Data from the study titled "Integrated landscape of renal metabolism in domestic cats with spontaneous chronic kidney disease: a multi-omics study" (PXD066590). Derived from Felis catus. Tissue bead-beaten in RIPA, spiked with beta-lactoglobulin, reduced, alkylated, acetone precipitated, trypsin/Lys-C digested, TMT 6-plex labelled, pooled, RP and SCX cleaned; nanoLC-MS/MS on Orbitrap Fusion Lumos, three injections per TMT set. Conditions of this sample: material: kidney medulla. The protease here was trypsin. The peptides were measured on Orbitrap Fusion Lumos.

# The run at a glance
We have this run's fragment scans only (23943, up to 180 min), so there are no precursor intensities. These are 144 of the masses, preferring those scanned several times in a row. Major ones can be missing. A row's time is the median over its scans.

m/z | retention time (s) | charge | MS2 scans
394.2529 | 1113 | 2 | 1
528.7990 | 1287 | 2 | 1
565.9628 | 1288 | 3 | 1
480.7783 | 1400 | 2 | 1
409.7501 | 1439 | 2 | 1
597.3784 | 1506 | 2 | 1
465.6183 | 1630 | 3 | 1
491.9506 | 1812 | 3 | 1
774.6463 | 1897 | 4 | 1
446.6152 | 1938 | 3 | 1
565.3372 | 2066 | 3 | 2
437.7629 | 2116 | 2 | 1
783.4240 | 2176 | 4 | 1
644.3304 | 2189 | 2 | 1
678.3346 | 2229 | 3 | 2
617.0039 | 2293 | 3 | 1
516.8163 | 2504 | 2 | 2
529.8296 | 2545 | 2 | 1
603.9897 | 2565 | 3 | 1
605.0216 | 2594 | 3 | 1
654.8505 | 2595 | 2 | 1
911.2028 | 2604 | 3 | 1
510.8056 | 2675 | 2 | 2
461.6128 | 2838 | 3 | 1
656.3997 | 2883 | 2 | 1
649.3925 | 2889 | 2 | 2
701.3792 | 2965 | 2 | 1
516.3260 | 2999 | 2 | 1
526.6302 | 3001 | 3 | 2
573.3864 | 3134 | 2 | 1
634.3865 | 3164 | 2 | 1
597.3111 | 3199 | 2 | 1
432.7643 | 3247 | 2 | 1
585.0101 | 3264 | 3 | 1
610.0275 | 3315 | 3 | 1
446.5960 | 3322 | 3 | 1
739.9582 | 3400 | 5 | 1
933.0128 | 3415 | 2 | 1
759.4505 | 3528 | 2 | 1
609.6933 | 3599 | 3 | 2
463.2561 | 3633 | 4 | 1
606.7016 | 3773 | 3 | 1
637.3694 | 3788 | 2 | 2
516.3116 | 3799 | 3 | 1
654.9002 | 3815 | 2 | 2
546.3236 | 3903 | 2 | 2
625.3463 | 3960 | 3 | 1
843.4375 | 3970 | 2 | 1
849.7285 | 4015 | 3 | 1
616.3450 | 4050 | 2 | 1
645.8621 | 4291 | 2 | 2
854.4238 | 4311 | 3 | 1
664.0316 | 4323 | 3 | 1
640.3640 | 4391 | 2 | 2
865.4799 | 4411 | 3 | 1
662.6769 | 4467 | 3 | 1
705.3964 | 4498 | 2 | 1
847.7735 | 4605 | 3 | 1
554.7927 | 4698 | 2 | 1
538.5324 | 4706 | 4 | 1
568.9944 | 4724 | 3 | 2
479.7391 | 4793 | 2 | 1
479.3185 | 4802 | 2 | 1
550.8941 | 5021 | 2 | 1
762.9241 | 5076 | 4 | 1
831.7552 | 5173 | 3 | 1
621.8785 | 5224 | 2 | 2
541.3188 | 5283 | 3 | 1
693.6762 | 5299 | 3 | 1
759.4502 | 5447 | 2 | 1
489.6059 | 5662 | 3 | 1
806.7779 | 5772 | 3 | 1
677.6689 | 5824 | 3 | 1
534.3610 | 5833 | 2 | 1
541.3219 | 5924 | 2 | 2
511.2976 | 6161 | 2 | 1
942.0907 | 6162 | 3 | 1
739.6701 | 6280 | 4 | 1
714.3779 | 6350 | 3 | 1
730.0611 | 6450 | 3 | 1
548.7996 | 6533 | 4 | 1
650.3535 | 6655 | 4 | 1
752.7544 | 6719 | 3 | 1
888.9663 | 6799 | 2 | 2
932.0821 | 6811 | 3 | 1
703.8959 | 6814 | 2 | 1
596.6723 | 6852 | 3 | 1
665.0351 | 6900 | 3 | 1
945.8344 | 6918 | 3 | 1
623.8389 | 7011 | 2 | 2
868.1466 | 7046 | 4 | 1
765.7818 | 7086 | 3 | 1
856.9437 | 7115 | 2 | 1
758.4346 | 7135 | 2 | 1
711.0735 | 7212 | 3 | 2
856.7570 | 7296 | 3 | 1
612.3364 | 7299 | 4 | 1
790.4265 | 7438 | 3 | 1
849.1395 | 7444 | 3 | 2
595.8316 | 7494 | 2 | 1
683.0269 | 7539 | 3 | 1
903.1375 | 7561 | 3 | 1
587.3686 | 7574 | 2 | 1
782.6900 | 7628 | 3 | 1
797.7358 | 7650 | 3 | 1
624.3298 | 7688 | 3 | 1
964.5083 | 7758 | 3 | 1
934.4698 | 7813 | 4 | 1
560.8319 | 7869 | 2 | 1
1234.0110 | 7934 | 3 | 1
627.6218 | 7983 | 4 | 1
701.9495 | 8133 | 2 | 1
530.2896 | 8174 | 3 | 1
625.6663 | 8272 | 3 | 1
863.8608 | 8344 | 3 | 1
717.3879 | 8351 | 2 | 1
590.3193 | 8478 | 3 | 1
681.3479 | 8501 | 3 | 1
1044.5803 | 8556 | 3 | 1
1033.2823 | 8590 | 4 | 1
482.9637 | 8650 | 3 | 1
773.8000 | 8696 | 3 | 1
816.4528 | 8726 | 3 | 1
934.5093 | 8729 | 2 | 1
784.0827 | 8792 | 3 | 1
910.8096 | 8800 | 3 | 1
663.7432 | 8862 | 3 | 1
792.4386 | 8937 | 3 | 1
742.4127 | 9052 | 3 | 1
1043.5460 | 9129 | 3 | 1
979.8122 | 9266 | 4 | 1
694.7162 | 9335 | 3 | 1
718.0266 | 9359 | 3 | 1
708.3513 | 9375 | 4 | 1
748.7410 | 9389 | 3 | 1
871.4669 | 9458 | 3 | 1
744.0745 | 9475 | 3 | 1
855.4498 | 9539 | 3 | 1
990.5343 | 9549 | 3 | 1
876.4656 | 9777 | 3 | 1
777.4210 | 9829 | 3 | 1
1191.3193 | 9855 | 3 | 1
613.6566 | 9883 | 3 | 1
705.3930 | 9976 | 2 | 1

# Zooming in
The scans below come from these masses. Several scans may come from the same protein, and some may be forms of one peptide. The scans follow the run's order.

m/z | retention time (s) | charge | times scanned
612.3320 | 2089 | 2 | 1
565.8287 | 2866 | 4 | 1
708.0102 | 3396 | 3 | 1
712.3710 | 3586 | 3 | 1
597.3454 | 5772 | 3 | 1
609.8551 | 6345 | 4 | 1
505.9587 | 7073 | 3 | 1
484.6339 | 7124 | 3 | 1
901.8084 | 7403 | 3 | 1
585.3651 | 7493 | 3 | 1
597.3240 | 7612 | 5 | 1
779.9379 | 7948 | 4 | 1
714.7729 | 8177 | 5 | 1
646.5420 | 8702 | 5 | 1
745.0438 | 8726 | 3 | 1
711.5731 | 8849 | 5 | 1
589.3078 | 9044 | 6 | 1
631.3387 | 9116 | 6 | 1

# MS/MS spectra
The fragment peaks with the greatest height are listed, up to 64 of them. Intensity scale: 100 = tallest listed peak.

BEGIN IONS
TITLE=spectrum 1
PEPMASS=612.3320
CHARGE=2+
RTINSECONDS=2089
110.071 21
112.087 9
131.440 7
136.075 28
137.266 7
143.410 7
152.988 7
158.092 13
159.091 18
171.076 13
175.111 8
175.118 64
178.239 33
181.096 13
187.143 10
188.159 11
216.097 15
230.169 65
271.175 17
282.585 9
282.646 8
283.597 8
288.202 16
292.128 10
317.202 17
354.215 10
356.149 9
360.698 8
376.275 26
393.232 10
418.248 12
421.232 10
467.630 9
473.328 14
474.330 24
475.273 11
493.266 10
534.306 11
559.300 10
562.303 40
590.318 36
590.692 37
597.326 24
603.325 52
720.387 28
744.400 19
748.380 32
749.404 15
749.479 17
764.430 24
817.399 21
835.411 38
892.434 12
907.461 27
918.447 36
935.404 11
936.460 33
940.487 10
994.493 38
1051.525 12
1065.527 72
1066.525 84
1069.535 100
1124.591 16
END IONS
Best hit: (tmt)-STGSWSTLR 99%
Ions assigned:
- intact tag, 230.169
- y1+, 175.118
- p-H2O++, 603.325
- b4+, 562.303
- b6+, 835.411
- b7-H2O+, 918.447
- b7+, 936.460
- b5+, 748.380
- a5+, 720.387
- y8+, 907.461
- b6-H2O+, 817.399
- imm(W), 159.091
- b1+, 317.202
- y2-NH3+, 271.175
- y2+, 288.202
- y1-NH3+, 158.092
- b2+, 418.248
- a4+, 534.306
- b3+, 475.273
- imm(R-NH3), 112.087

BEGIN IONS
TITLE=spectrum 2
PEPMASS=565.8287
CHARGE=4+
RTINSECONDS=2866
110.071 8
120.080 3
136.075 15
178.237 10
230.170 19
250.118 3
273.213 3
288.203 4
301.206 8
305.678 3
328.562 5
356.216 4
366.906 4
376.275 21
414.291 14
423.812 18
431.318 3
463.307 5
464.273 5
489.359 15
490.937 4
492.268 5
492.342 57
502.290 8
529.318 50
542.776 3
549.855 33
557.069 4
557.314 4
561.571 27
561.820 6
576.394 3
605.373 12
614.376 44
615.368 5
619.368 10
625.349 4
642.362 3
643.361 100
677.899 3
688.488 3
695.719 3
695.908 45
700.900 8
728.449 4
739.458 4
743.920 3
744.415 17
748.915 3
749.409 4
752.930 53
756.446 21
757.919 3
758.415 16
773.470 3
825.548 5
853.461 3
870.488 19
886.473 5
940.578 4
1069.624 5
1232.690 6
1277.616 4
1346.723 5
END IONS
Best hit: (tmt)-AIDNINYEDHK(tmt)LK(tmt) 99%
Ions assigned:
- b4+, 643.361
- y4++, 492.342
- y8++, 752.930
- b3+, 529.318
- y7++, 695.908
- y6++, 614.376
- y5++, 549.855
- p-NH3++++, 561.571
- b5+, 756.446
- y1+, 376.275
- b6+, 870.488
- intact tag, 230.170
- y3++, 423.812
- y8-NH3++, 744.415
- y2+, 489.359
- imm(Y), 136.075
- b2+, 414.291
- y6-H2O++, 605.373
- b1+, 301.206
- imm(H), 110.071
- y8+++, 502.290
- p-NH3++++ M+1, 561.820
- y4+++, 328.562
- a4+, 615.368
- y7+++, 464.273
- b11++, 886.473
- b9+, 1277.616
- y5+++, 366.906
- b4-H2O+, 625.349
- a5+, 728.449
- y8-H2O++, 743.920
- a1+, 273.213
- b6-NH3+, 853.461

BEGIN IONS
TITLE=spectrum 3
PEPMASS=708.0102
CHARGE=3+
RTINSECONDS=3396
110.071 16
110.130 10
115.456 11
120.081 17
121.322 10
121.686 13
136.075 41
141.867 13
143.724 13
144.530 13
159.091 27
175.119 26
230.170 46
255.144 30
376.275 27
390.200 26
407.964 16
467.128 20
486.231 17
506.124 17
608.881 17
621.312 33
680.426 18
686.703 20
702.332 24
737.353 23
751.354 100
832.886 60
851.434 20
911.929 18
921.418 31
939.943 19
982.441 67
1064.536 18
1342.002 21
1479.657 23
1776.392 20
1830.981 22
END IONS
Best hit: (tmt)-C(cam)PRPQGFENGEYWPR 90%
Ions assigned:
- b11++, 751.354
- b12++, 832.886
- intact tag, 230.170
- imm(Y), 136.075
- y4+, 621.312
- y7+, 921.418
- y2-NH3+, 255.144
- imm(W), 159.091
- y1+, 175.119
- b1+, 390.200
- p-NH3+++, 702.332
- y12+, 1479.657
- b5-NH3+, 851.434
- imm(F), 120.081

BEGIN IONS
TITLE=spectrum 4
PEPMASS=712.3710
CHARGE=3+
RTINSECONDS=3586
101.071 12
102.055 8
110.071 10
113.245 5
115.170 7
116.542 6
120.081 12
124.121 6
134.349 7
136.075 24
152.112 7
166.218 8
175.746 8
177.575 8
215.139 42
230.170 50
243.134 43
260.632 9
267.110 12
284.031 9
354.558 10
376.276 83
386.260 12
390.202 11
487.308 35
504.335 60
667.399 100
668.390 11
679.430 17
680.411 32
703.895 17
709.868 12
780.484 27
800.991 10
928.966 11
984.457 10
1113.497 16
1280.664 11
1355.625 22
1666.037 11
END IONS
Best hit: IEFLQSHENQEIYQK(tmt) 99%
Ions assigned:
- y3+, 667.399
- y1+, 376.276
- y2+, 504.335
- intact tag, 230.170
- b2+, 243.134
- a2+, 215.139
- y2-NH3+, 487.308
- y4+, 780.484
- imm(Y), 136.075
- b11+, 1355.625
- imm(Q), 101.071
- HE internal, 267.110
- imm(F), 120.081
- b3+, 390.202
- y8+, 1280.664
- imm(H), 110.071
- imm(E), 102.055

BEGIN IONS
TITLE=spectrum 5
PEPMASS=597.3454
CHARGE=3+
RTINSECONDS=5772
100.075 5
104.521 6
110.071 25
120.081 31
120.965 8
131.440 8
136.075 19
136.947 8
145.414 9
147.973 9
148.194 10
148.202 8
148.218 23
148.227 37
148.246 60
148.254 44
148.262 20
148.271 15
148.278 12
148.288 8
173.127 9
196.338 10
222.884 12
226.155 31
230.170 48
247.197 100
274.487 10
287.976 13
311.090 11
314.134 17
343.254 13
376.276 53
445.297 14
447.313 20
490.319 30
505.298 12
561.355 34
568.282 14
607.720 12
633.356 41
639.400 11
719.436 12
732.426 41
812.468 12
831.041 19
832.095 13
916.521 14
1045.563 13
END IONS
Best hit: (tmt)-FQQVPTDALANK(tmt) 99%
Ions assigned:
- y1+, 376.276
- intact tag, 230.170
- b3+, 633.356
- b4+, 732.426
- y3+, 561.355
- imm(F), 120.081
- y2+, 490.319
- PTD internal, 314.134
- b2+, 505.298

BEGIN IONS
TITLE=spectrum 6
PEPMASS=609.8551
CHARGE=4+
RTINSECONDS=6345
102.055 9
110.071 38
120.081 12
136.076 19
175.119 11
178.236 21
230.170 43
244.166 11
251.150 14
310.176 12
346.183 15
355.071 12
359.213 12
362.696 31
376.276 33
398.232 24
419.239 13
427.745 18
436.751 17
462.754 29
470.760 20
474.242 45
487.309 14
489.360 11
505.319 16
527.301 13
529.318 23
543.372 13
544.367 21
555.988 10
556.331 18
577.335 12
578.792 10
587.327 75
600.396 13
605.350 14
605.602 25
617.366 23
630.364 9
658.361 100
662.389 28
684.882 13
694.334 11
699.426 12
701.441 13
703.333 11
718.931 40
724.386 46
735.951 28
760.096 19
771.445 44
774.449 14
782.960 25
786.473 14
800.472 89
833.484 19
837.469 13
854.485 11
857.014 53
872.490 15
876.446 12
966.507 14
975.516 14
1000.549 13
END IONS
Best hit: (tmt)-EIGELTQLK(tmt)ELHIQGNR 99%
Ions assigned:
- b4+, 658.361
- b10++, 800.472
- y5+, 587.327
- b11++, 857.014
- y6+, 724.386
- y4+, 474.242
- b5+, 771.445
- intact tag, 230.170
- y10++, 718.931
- imm(H), 110.071
- y6++, 362.696
- b9++, 735.951
- y9++, 662.389
- p-NH3++++, 605.602
- y11++, 782.960
- b3+, 529.318
- b12+++, 617.366
- y12++, 833.484
- y3+, 346.183
- b6+, 872.490
- LH internal, 251.150
- p-H2O++++, 605.350
- y8+, 966.507
- K(tmt)E internal, 487.309
- y11-NH3++, 774.449
- LK(tmt)E internal, 600.396
- b7+, 1000.549
- y7+, 837.469
- y7++, 419.239
- b1+, 359.213
- y1+, 175.119
- b6-H2O+, 854.485
- y12+++, 555.988
- a4+, 630.364
- imm(E), 102.055

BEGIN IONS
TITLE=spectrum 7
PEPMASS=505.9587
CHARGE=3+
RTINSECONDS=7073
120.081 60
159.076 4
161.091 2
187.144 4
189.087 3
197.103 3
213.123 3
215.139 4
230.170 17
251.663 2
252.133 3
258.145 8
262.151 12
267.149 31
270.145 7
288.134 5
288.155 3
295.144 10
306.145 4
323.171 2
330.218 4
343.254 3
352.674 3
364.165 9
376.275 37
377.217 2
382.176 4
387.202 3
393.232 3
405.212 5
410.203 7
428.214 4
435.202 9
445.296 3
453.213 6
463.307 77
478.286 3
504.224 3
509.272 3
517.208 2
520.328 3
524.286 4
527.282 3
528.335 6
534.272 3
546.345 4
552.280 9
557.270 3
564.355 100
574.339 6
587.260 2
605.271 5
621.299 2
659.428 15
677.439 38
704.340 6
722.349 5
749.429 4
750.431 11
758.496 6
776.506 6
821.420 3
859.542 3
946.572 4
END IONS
Best hit: FFSAVSTVLTSK(tmt) 99%
Ions assigned:
- y3+, 564.355
- y2+, 463.307
- imm(F), 120.081
- y4+, 677.439
- y1+, 376.275
- a2+, 267.149
- intact tag, 230.170
- y4-H2O+, 659.428
- b2+, 295.144
- b5+, 552.280
- b3-H2O+, 364.165
- b4-H2O+, 435.202
- SAV internal, 258.145
- VST-H2O internal, 270.145
- y5+, 776.506
- y5-H2O+, 758.496
- b4+, 453.213
- FSAV internal, 405.212
- FSA-H2O internal, 288.134
- b7-H2O+, 722.349
- LT-CO internal, 187.144
- y3-H2O+, 546.345
- a5+, 524.286
- y7-H2O+, 946.572
- SA internal, 159.076
- y4-H2O++, 330.218
- LT internal, 215.139
- FSA internal, 306.145
- b3+, 382.176
- y6-H2O+, 859.542
- b5-H2O+, 534.272
- b8-H2O+, 821.420
- y2-H2O+, 445.296
- VST internal, 288.155
- ST internal, 189.087
- ST-CO internal, 161.091
- b6-H2O+, 621.299

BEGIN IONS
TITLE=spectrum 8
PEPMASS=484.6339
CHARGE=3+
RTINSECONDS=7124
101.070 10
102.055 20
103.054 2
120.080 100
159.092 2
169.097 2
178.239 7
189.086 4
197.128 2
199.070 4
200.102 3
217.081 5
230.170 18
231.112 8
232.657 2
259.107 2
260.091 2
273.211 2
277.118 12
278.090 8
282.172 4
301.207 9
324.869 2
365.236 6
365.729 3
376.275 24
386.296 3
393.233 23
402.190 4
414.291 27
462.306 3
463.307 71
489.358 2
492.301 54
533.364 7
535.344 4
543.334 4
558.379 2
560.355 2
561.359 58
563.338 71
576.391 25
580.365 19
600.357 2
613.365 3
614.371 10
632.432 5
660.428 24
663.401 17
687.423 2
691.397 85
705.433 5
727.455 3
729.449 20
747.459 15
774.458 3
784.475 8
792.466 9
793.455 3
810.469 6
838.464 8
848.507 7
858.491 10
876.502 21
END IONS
Best hit: (tmt)-ALFVSELSK(tmt) 99%
Ions assigned:
- imm(F), 120.080
- y2+, 463.307
- b3+, 561.359
- b2+, 414.291
- y3+, 576.391
- b4+, 660.428
- y1+, 376.275
- b6+, 876.502
- imm(E), 102.055
- b5-H2O+, 729.449
- intact tag, 230.170
- b5+, 747.459
- b6-H2O+, 858.491
- b1+, 301.207
- y5+, 792.466
- a3+, 533.364
- a6+, 848.507
- SE internal, 217.081
- y4+, 705.433
- a4+, 632.432
- SE-CO internal, 189.086
- SE-H2O internal, 199.070
- a2+, 386.296
- y5-H2O+, 774.458
- y3-H2O+, 558.379
- y4-H2O+, 687.423
- a1+, 273.211

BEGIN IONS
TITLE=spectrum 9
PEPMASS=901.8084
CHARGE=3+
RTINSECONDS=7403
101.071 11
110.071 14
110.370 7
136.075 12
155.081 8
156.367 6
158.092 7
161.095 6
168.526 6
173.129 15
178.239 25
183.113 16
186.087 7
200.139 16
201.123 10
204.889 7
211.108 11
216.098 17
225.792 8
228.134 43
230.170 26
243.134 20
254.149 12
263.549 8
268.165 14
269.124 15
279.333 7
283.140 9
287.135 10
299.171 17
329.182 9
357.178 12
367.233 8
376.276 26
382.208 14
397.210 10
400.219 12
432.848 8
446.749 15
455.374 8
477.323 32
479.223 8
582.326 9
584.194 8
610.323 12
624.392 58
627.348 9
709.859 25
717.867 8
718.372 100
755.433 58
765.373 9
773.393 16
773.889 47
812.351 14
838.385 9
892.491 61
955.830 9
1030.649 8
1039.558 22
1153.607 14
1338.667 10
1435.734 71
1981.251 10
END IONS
Best hit: LNATNIELATVQPGQNFHMFTK(tmt) 99%
Ions assigned:
- y10++, 718.372
- y10+, 1435.734
- y5+, 892.491
- y3+, 624.392
- y4+, 755.433
- y11-NH3++, 773.889
- b2+, 228.134
- y2+, 477.323
- intact tag, 230.170
- y1+, 376.276
- y10-NH3++, 709.859
- y6+, 1039.558
- IE internal, 243.134
- TN internal, 216.098
- b3+, 299.171
- TV-H2O internal, 183.113
- a2+, 200.139
- y11-H2O++, 773.393
- NAT-H2O internal, 269.124
- y5++, 446.749
- TV-CO internal, 173.129
- imm(H), 110.071
- y7+, 1153.607
- b4-H2O+, 382.208
- NIE internal, 357.178
- b4+, 400.219
- b6-NH3+, 610.323
- b2-NH3+, 211.108
- imm(Q), 101.071
- TV internal, 201.123
- NAT internal, 287.135
- b6+, 627.348
- TNI internal, 329.182
- QPG internal, 283.140
- PG internal, 155.081
- NA internal, 186.087
- NA-CO internal, 158.092

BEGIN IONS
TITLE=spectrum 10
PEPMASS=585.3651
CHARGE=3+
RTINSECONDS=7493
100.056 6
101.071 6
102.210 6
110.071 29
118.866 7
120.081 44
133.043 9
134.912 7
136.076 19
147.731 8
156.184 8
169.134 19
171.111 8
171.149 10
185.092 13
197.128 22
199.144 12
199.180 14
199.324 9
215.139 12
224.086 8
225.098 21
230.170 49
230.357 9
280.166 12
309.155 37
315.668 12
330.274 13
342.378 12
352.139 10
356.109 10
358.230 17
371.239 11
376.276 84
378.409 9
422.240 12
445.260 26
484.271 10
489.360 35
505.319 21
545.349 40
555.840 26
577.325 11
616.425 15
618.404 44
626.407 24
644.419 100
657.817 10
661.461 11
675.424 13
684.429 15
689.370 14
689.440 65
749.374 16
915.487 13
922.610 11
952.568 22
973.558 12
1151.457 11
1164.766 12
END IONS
Best hit: (tmt)-LTTVPPNIAELK(tmt) 99%
Ions assigned:
- b4+, 644.419
- y1+, 376.276
- y4+, 689.440
- intact tag, 230.170
- y3+, 618.404
- b3+, 545.349
- PPN internal, 309.155
- y2+, 489.360
- y8++, 555.840
- b4-H2O+, 626.407
- b7+, 952.568
- a4+, 616.425
- PPNI internal, 422.240

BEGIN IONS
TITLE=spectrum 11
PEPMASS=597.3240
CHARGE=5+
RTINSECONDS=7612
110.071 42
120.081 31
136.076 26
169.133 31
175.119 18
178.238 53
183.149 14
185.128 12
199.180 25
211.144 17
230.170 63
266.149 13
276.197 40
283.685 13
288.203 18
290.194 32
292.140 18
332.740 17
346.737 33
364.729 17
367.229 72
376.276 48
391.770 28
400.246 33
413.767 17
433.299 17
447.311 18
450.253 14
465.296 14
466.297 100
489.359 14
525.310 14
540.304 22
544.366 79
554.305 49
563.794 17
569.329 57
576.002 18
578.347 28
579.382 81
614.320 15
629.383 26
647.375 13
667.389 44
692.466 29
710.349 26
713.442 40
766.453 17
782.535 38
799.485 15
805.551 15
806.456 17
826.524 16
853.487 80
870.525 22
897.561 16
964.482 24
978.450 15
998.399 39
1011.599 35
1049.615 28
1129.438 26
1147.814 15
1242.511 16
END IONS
Best hit: (tmt)-HVIILMTDGLHNMGGDPVSVIHEIR 99%
Ions assigned:
- b2+, 466.297
- b3+, 579.382
- y7+, 853.487
- b1+, 367.229
- intact tag, 230.170
- y4+, 554.305
- y5+, 667.389
- imm(H), 110.071
- b4++, 346.737
- b3++, 290.194
- b4+, 692.466
- y9+, 1049.615
- y18-H2O++, 964.482
- y2+, 288.203
- y1+, 175.119
- y6+, 766.453
- b5+, 805.551
- y9++, 525.310

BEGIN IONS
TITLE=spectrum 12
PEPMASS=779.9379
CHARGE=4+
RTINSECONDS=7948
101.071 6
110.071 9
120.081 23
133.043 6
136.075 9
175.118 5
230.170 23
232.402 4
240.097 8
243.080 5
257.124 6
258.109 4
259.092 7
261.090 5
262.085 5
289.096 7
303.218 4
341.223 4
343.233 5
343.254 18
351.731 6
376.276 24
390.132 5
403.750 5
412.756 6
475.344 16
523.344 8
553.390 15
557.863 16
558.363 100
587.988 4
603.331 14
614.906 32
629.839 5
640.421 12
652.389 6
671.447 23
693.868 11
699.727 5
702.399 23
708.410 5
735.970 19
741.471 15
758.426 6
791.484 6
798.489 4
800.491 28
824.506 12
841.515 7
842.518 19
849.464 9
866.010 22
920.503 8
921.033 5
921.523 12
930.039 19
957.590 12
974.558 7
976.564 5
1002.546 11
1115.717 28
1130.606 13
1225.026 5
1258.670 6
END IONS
Best hit: (tmt)-LPLSTTC(cam)QQQMEELLPAK(tmt)DVK(tmt) 99%
Ions assigned:
- y6++, 558.363
- y7++, 614.906
- y10++, 800.491
- y6+, 1115.717
- y1+, 376.276
- y8++, 671.447
- intact tag, 230.170
- y11++, 866.010
- y12++, 930.039
- y9++, 735.970
- b6+, 842.518
- b1+, 343.254
- y2+, 475.344
- b5+, 741.471
- b3+, 553.390
- b8+, 1130.606
- b6-H2O+, 824.506
- b4+, 640.421
- y12-NH3++, 921.523
- b7+, 1002.546
- a7+, 974.558
- C(cam)Q internal, 289.096
- EE internal, 259.092
- b9+, 1258.670
- imm(Q), 101.071
- QQ internal, 257.124
- y10-H2O++, 791.484
- imm(C(cam)), 133.043
- y12-H2O++, 921.033
- MEE internal, 390.132
- ME internal, 261.090
- TC(cam) internal, 262.085
- ME-H2O internal, 243.080

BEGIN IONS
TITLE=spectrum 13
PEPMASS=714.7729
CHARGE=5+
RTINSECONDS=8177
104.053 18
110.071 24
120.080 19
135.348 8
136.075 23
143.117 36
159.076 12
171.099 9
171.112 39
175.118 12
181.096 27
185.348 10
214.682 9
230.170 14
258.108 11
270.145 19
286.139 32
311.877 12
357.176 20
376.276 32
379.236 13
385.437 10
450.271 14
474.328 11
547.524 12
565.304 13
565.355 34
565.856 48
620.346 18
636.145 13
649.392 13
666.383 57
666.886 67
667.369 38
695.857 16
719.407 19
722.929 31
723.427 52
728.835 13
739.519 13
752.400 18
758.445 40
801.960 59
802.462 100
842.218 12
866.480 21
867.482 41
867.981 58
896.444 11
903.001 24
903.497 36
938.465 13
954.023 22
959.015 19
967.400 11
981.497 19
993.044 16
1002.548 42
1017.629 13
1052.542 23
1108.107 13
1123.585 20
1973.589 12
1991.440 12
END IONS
Best hit: VADALTQAVAHM(ox)DDLPTAMSALSDLHAYK(tmt)LR 85%
Ions assigned:
- y12++ M+1, 802.462
- y9++ M+1, 666.886
- y12++, 801.960
- y13++ M+1, 867.981
- y9++, 666.383
- y10++ M+1, 723.427
- y13++, 867.482
- y11++, 758.445
- b2+, 171.112
- y14++ M+1, 903.497
- a2+, 143.117
- y7++, 565.355
- b3+, 286.139
- y10++, 722.929
- imm(H), 110.071
- y14++, 903.001
- imm(Y), 136.075
- b4+, 357.176
- PTA internal, 270.145
- imm(M), 104.053
- y16-H2O++, 993.044
- intact tag, 230.170
- y1+, 175.118
- ADA internal, 258.108

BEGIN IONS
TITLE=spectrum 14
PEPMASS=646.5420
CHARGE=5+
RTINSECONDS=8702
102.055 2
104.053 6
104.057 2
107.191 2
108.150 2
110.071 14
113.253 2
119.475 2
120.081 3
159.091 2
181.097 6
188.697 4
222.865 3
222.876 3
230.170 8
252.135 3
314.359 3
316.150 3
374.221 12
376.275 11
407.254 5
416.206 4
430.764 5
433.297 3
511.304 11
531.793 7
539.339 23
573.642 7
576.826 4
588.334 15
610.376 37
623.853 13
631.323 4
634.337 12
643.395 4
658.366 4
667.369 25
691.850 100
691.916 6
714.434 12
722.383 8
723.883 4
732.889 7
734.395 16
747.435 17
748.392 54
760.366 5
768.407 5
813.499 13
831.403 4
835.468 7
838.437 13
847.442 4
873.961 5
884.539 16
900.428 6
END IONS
Best hit: (tmt)-ALTQAVAHMDDLPTAMSALSDLHAYK(tmt) 99%
Ions assigned:
- b11++, 691.850
- b12++, 748.392
- y3+, 610.376
- y10++, 667.369
- y2+, 539.339
- y4+, 747.435
- b7+, 884.539
- y8++, 588.334
- imm(H), 110.071
- y9++, 623.853
- b14-H2O++, 838.437
- b6+, 813.499
- b10++, 634.337
- b5+, 714.434
- y4++, 374.221
- b8++, 511.304
- y1+, 376.275
- intact tag, 230.170
- y7++, 531.793
- y11++, 732.889
- imm(M), 104.053
- y5++, 430.764
- b15-H2O++, 873.961
- y12++, 768.407
- y11-H2O++, 723.883
- b14++, 847.442
- b9++, 576.826
- b4+, 643.395
- y10-H2O++, 658.366
- LSD internal, 316.150

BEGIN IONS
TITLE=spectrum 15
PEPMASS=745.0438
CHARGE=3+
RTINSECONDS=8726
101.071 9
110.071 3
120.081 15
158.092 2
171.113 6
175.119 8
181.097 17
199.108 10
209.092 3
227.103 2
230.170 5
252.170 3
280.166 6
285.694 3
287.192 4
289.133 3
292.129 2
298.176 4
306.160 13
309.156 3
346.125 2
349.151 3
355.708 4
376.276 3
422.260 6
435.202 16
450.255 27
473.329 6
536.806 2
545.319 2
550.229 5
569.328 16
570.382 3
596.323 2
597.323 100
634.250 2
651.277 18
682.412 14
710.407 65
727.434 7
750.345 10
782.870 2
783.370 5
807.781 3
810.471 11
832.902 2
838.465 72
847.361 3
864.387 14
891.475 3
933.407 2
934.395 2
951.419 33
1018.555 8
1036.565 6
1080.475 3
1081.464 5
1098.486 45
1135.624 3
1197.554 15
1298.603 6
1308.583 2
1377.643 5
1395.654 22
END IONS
Best hit: (tmt)-GYFIQPTVFSNVTDEMR 99%
Ions assigned:
- b3+, 597.323
- b5+, 838.465
- b4+, 710.407
- y9+, 1098.486
- y8+, 951.419
- b2+, 450.255
- y12+, 1395.654
- y5+, 651.277
- PT-H2O internal, 181.097
- y3+, 435.202
- a3+, 569.328
- imm(F), 120.081
- y10+, 1197.554
- y7+, 864.387
- a4+, 682.412
- y2+, 306.160
- a5+, 810.471
- y6+, 750.345
- PT internal, 199.108
- imm(Q), 101.071
- y1+, 175.119
- b7-H2O+, 1018.555
- y11+, 1298.603
- PTV-H2O internal, 280.166
- a2+, 422.260
- b7+, 1036.565
- PT-CO internal, 171.113
- intact tag, 230.170
- y4+, 550.229
- y12-H2O+, 1377.643
- y9-NH3+, 1081.464
- b1+, 287.192
- PTV internal, 298.176
- y9-H2O+, 1080.475
- y7-NH3+, 847.361
- y2-NH3+, 289.133
- FSN internal, 349.151
- TDE internal, 346.125
- y5-NH3+, 634.250
- y8-NH3+, 934.395
- y1-NH3+, 158.092
- y8-H2O+, 933.407

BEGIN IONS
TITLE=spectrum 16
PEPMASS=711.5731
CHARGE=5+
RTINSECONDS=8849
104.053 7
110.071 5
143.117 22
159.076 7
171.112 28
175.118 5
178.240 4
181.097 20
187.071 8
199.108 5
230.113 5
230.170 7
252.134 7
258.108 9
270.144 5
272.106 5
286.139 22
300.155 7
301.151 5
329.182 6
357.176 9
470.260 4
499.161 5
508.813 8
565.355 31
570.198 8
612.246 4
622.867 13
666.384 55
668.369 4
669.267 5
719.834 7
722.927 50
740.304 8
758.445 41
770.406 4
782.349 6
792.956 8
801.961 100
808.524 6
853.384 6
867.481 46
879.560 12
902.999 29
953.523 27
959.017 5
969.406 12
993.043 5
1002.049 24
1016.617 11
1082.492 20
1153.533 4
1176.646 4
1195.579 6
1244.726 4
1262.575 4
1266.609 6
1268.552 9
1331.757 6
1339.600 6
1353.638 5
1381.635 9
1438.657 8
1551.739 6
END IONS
Compared with scan 13, this peptide measures about 16.00 Da lighter. Shared peaks include that scan's y1+, y7++, y9++, y10++, y11++, y12++, y13++ and y14++.
Best hit: VADALTQAVAHMDDLPTAMSALSDLHAYK(tmt)LR 99%
Ions assigned:
- y12++, 801.961
- y9++, 666.384
- y10++, 722.927
- y13++, 867.481
- y11++, 758.445
- y7++, 565.355
- y14++, 902.999
- b2+, 171.112
- y15++, 953.523
- y16++, 1002.049
- a2+, 143.117
- b3+, 286.139
- PT-H2O internal, 181.097
- y8++, 622.867
- y5+, 879.560
- y6+, 1016.617
- ADA internal, 258.108
- b4+, 357.176
- y6++, 508.813
- b14+, 1438.657
- y12-H2O++, 792.956
- AD internal, 187.071
- SA internal, 159.076
- DAL internal, 300.155
- PTA-H2O internal, 252.134
- intact tag, 230.170
- b14++, 719.834
- imm(M), 104.053
- b15+, 1551.739
- y4+, 808.524
- a4+, 329.182
- y9+, 1331.757
- y16-H2O++, 993.043
- PTA internal, 270.144
- imm(H), 110.071
- TQ internal, 230.113
- y1+, 175.118
- PT internal, 199.108
- TQA internal, 301.151
- HMDD internal, 499.161
- y16+++, 668.369
- y8+, 1244.726
- b8+, 770.406
- b5+, 470.260

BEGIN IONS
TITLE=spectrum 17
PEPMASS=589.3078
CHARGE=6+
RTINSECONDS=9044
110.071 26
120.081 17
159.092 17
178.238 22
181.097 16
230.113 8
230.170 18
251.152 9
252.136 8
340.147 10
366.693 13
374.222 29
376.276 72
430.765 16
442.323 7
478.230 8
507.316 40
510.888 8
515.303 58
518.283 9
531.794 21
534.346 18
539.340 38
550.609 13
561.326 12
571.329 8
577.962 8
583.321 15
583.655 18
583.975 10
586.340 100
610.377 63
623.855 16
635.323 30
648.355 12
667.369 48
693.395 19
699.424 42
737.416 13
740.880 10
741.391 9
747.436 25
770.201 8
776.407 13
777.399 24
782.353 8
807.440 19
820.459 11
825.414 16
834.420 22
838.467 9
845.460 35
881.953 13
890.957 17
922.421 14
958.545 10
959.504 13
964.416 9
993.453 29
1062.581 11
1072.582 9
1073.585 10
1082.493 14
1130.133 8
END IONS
Best hit: (tmt)-VADALTQAVAHMDDLPTAM(ox)SALSDLHAYK(tmt) as its M+1 isotope 98%
Ions assigned:
- b4+, 586.340
- y1+, 376.276
- y3+, 610.377
- b3+, 515.303
- y10++, 667.369
- b5+, 699.424
- y2+, 539.340
- y4++, 374.222
- imm(H), 110.071
- y4+, 747.436
- b14++, 834.420
- y7++, 531.794
- intact tag, 230.170
- b15++, 890.957
- b14-H2O++, 825.414
- y9++, 623.855
- y5++, 430.765
- y12++, 776.407
- b15-H2O++, 881.953
- y7+, 1062.581
- y14+++, 583.975
- AHM internal, 340.147
- LH internal, 251.152
- TQ internal, 230.113

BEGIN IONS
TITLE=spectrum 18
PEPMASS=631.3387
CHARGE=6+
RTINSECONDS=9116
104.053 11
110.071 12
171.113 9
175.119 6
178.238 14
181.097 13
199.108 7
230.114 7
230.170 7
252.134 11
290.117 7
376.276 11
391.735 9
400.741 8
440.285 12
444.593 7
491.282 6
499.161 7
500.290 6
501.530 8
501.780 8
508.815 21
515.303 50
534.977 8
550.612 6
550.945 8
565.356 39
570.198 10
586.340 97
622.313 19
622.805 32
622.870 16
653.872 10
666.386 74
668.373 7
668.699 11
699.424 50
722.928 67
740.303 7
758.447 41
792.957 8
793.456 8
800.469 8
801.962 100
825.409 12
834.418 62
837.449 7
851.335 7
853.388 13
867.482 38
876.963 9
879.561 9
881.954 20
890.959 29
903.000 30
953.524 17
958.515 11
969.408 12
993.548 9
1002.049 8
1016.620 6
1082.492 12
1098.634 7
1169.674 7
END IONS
Compared with scan 16, this peptide measures about 229.16 Da heavier. Shared peaks include scan 16's y10++, y11++, y12++, y13++, y14++, y15++, y16++ and y16+++. Moved by the same mass, divided by the ion's charge: scan 16's b3+ to 515.303, b4+ to 586.340, b5+ to 699.424, b14++ to 834.418.
Best hit: (tmt)-VADALTQAVAHMDDLPTAMSALSDLHAYK(tmt)LR 99%
Ions assigned:
- y12++, 801.962
- b4+, 586.340
- y9++, 666.386
- y10++, 722.928
- b14++, 834.418
- b5+, 699.424
- b3+, 515.303
- y11++, 758.447
- y7++, 565.356
- y13++, 867.482
- y14++, 903.000
- b15++, 890.959
- y6++, 508.815
- b15-H2O++, 881.954
- y15++, 953.524
- y8++, 622.870
- PT-H2O internal, 181.097
- b14-H2O++, 825.409
- y5++, 440.285
- imm(H), 110.071
- imm(M), 104.053
- b11++, 653.872
- AV internal, 171.113
- y5+, 879.561
- y16++, 1002.049
- y12-NH3++, 793.456
- b6+, 800.469
- y12+++, 534.977
- y12-H2O++, 792.957
- b9+, 1098.634
- PT internal, 199.108
- y16+++, 668.373
- y9+++, 444.593
- TQ internal, 230.114
- HMDD internal, 499.161
- b10+, 1169.674
- intact tag, 230.170
- AMS internal, 290.117
- y6+, 1016.620
- y1+, 175.119

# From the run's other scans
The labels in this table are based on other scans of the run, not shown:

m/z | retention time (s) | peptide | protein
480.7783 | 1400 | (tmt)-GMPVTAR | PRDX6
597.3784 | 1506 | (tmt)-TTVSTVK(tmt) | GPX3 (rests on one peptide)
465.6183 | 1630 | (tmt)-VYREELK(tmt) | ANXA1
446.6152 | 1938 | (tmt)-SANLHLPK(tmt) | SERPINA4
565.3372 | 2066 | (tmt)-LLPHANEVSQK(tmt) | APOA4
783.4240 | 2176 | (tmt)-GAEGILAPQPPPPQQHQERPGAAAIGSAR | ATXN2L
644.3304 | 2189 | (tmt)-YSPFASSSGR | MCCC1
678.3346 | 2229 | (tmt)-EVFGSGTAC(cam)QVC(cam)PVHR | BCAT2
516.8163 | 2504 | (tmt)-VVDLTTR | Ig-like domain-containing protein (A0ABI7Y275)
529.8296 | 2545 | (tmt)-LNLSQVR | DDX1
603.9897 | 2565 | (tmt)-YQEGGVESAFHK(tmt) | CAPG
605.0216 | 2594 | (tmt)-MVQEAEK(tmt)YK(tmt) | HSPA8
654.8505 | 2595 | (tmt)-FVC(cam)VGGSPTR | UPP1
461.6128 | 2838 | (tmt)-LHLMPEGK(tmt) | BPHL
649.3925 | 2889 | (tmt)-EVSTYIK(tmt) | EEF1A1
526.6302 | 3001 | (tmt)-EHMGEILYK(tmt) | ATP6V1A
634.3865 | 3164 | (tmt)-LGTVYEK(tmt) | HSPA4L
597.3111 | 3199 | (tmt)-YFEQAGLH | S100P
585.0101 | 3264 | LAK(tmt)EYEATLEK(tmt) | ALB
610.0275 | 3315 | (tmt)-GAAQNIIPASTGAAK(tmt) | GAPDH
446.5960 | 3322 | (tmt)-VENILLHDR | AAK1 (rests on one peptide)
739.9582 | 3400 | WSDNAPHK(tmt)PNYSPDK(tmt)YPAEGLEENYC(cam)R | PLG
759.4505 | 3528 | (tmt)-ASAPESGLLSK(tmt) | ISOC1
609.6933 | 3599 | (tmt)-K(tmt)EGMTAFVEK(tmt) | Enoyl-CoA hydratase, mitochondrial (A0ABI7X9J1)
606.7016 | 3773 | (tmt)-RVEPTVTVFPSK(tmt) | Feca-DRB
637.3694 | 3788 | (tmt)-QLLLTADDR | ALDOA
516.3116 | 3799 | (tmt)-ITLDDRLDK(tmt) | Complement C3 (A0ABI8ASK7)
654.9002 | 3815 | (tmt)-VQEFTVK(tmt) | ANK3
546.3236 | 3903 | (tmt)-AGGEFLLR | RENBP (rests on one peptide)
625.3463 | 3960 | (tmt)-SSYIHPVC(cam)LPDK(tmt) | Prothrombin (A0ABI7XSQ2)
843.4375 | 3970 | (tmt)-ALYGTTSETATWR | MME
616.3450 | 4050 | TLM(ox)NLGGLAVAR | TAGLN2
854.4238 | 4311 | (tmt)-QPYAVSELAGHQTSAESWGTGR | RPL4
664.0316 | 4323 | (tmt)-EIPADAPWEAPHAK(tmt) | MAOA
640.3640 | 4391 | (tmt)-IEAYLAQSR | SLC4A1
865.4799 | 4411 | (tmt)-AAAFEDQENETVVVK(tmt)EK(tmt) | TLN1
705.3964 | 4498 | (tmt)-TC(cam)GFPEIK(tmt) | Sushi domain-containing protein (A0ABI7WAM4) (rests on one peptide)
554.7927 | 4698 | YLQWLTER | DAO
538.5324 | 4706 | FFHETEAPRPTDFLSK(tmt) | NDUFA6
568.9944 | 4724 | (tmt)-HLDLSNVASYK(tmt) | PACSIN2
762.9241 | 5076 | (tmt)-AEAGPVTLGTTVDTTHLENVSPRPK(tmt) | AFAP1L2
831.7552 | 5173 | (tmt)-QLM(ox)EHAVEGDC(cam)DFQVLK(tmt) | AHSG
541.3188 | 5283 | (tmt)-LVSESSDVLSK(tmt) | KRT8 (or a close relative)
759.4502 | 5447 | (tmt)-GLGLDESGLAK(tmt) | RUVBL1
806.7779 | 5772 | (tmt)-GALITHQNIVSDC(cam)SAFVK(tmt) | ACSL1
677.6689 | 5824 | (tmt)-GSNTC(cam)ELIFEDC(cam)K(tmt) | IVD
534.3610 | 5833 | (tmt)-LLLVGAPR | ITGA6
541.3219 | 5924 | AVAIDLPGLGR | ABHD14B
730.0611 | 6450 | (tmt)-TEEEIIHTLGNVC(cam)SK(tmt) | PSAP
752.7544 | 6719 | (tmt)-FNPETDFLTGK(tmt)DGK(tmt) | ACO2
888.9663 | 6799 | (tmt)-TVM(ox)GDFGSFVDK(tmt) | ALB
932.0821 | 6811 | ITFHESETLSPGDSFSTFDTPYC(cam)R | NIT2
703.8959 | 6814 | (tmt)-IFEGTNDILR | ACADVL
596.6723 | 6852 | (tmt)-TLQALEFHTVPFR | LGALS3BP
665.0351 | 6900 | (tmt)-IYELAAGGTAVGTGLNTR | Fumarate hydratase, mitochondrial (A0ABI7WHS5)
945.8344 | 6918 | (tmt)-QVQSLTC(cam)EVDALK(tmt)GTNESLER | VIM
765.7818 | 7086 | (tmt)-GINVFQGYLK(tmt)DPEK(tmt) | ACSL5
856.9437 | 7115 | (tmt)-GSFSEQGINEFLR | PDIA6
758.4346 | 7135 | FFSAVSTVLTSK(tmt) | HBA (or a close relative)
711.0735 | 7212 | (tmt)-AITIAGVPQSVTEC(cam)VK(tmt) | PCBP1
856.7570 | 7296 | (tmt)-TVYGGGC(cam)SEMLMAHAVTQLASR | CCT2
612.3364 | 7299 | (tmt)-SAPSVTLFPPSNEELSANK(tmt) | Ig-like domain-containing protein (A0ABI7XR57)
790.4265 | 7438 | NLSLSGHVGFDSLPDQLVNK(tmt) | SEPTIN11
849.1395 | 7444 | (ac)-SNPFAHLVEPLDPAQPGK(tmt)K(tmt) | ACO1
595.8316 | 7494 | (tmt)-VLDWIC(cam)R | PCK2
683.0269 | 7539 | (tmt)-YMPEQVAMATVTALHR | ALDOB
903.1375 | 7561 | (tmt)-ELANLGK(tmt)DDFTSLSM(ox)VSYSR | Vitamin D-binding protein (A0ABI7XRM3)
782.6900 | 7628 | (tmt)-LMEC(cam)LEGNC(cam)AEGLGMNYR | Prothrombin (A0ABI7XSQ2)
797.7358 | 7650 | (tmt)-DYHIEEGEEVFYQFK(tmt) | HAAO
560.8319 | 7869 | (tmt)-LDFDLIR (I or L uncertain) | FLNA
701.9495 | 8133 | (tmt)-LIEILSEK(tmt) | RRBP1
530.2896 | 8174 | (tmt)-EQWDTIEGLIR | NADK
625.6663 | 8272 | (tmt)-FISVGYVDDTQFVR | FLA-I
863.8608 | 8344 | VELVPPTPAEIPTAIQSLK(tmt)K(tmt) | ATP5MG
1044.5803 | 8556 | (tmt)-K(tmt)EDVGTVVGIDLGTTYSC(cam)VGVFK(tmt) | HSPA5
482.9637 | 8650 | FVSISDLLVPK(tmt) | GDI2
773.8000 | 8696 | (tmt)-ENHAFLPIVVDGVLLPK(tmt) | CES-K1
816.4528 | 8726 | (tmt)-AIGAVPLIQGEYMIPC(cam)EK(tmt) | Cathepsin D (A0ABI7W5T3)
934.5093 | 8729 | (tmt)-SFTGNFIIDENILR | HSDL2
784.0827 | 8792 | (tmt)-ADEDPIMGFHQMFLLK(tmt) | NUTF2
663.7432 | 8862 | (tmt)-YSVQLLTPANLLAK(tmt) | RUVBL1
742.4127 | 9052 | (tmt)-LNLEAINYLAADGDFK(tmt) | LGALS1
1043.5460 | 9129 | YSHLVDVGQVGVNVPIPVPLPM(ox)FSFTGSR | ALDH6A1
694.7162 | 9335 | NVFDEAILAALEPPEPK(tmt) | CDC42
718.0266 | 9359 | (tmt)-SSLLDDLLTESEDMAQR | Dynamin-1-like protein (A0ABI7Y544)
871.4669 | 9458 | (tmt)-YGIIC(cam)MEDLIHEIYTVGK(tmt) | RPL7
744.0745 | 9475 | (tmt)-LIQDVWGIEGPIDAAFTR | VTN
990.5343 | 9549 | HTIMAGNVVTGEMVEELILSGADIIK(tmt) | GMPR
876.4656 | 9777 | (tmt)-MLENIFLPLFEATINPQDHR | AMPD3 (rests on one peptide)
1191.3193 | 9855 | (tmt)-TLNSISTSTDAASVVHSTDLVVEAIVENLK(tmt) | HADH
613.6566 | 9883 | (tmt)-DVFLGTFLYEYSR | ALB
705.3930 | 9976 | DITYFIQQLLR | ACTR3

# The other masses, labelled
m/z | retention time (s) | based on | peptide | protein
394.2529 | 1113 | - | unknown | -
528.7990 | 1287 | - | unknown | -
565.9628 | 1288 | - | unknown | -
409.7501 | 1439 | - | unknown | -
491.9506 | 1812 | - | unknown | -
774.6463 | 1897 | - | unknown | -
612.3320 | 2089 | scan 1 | (tmt)-STGSWSTLR | CFB
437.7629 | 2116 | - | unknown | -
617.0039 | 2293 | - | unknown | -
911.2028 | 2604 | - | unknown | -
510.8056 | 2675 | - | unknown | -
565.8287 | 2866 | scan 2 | (tmt)-AIDNINYEDHK(tmt)LK(tmt) | CFB
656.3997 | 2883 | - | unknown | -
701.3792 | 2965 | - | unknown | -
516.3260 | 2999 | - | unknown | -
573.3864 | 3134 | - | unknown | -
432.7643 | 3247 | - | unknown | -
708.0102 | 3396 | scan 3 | (tmt)-C(cam)PRPQGFENGEYWPR | CFB
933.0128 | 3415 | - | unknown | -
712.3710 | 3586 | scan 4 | IEFLQSHENQEIYQK(tmt) | KPNA5
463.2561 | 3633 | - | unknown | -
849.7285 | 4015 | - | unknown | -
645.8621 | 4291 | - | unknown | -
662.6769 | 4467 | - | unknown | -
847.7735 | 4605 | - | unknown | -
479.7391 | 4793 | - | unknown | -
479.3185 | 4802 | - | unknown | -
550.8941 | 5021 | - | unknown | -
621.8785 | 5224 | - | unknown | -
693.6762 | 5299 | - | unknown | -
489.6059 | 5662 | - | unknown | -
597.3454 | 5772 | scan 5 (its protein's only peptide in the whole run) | (tmt)-FQQVPTDALANK(tmt) | LARP1 (rests on one peptide)
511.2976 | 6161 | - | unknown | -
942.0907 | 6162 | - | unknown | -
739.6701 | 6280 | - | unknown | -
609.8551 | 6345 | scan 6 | (tmt)-EIGELTQLK(tmt)ELHIQGNR | RSU1
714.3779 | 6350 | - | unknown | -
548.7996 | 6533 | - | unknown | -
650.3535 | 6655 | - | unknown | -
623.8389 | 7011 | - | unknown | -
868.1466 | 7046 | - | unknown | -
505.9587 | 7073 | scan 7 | FFSAVSTVLTSK(tmt) | HBA (or a close relative)
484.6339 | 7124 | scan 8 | (tmt)-ALFVSELSK(tmt) | CFB
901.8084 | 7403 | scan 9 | LNATNIELATVQPGQNFHMFTK(tmt) | PSMA5
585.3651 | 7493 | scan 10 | (tmt)-LTTVPPNIAELK(tmt) | RSU1
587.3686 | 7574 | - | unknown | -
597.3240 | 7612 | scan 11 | (tmt)-HVIILMTDGLHNMGGDPVSVIHEIR | CFB
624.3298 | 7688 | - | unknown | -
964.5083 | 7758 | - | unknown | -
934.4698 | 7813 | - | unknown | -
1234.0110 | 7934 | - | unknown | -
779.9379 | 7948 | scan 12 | (tmt)-LPLSTTC(cam)QQQMEELLPAK(tmt)DVK(tmt) | CFB
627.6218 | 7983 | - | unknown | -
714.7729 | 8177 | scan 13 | VADALTQAVAHM(ox)DDLPTAMSALSDLHAYK(tmt)LR | HBA (or a close relative)
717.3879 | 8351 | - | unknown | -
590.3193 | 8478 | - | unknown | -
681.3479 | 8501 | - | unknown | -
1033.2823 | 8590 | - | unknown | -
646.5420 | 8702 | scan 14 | (tmt)-ALTQAVAHMDDLPTAMSALSDLHAYK(tmt) | HBA (or a close relative)
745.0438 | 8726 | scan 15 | (tmt)-GYFIQPTVFSNVTDEMR | ALDH1A1
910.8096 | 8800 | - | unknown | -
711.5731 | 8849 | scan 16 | VADALTQAVAHMDDLPTAMSALSDLHAYK(tmt)LR | HBA (or a close relative)
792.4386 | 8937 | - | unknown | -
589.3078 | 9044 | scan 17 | (tmt)-VADALTQAVAHMDDLPTAM(ox)SALSDLHAYK(tmt) as its M+1 isotope | HBA (or a close relative)
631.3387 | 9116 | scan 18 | (tmt)-VADALTQAVAHMDDLPTAMSALSDLHAYK(tmt)LR | HBA (or a close relative)
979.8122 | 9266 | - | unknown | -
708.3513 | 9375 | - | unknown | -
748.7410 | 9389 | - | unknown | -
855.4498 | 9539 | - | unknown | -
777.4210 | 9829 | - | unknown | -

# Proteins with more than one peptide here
- Scans 1, 2, 3, 8, 11 and 12: 6 peptides of Complement factor B (CFB, A0ABI7YSR0). These scans cover residues 78-86, 103-117, 338-350, 382-406 and 609-638 of its 767 residues.
- Scans 6 and 10: 2 peptides of Disease resistance R13L4/SHOC-2-like LRR domain-containing protein (RSU1, A0ABI7YST8). These scans cover residues 52-63 and 175-191 of its 277 residues.
- Scans 7, 13, 14, 16, 17 and 18: 4 peptides of Hemoglobin subunit alpha (HBA, P07405). These scans cover residues 62-92 and 128-139 of its 141 residues.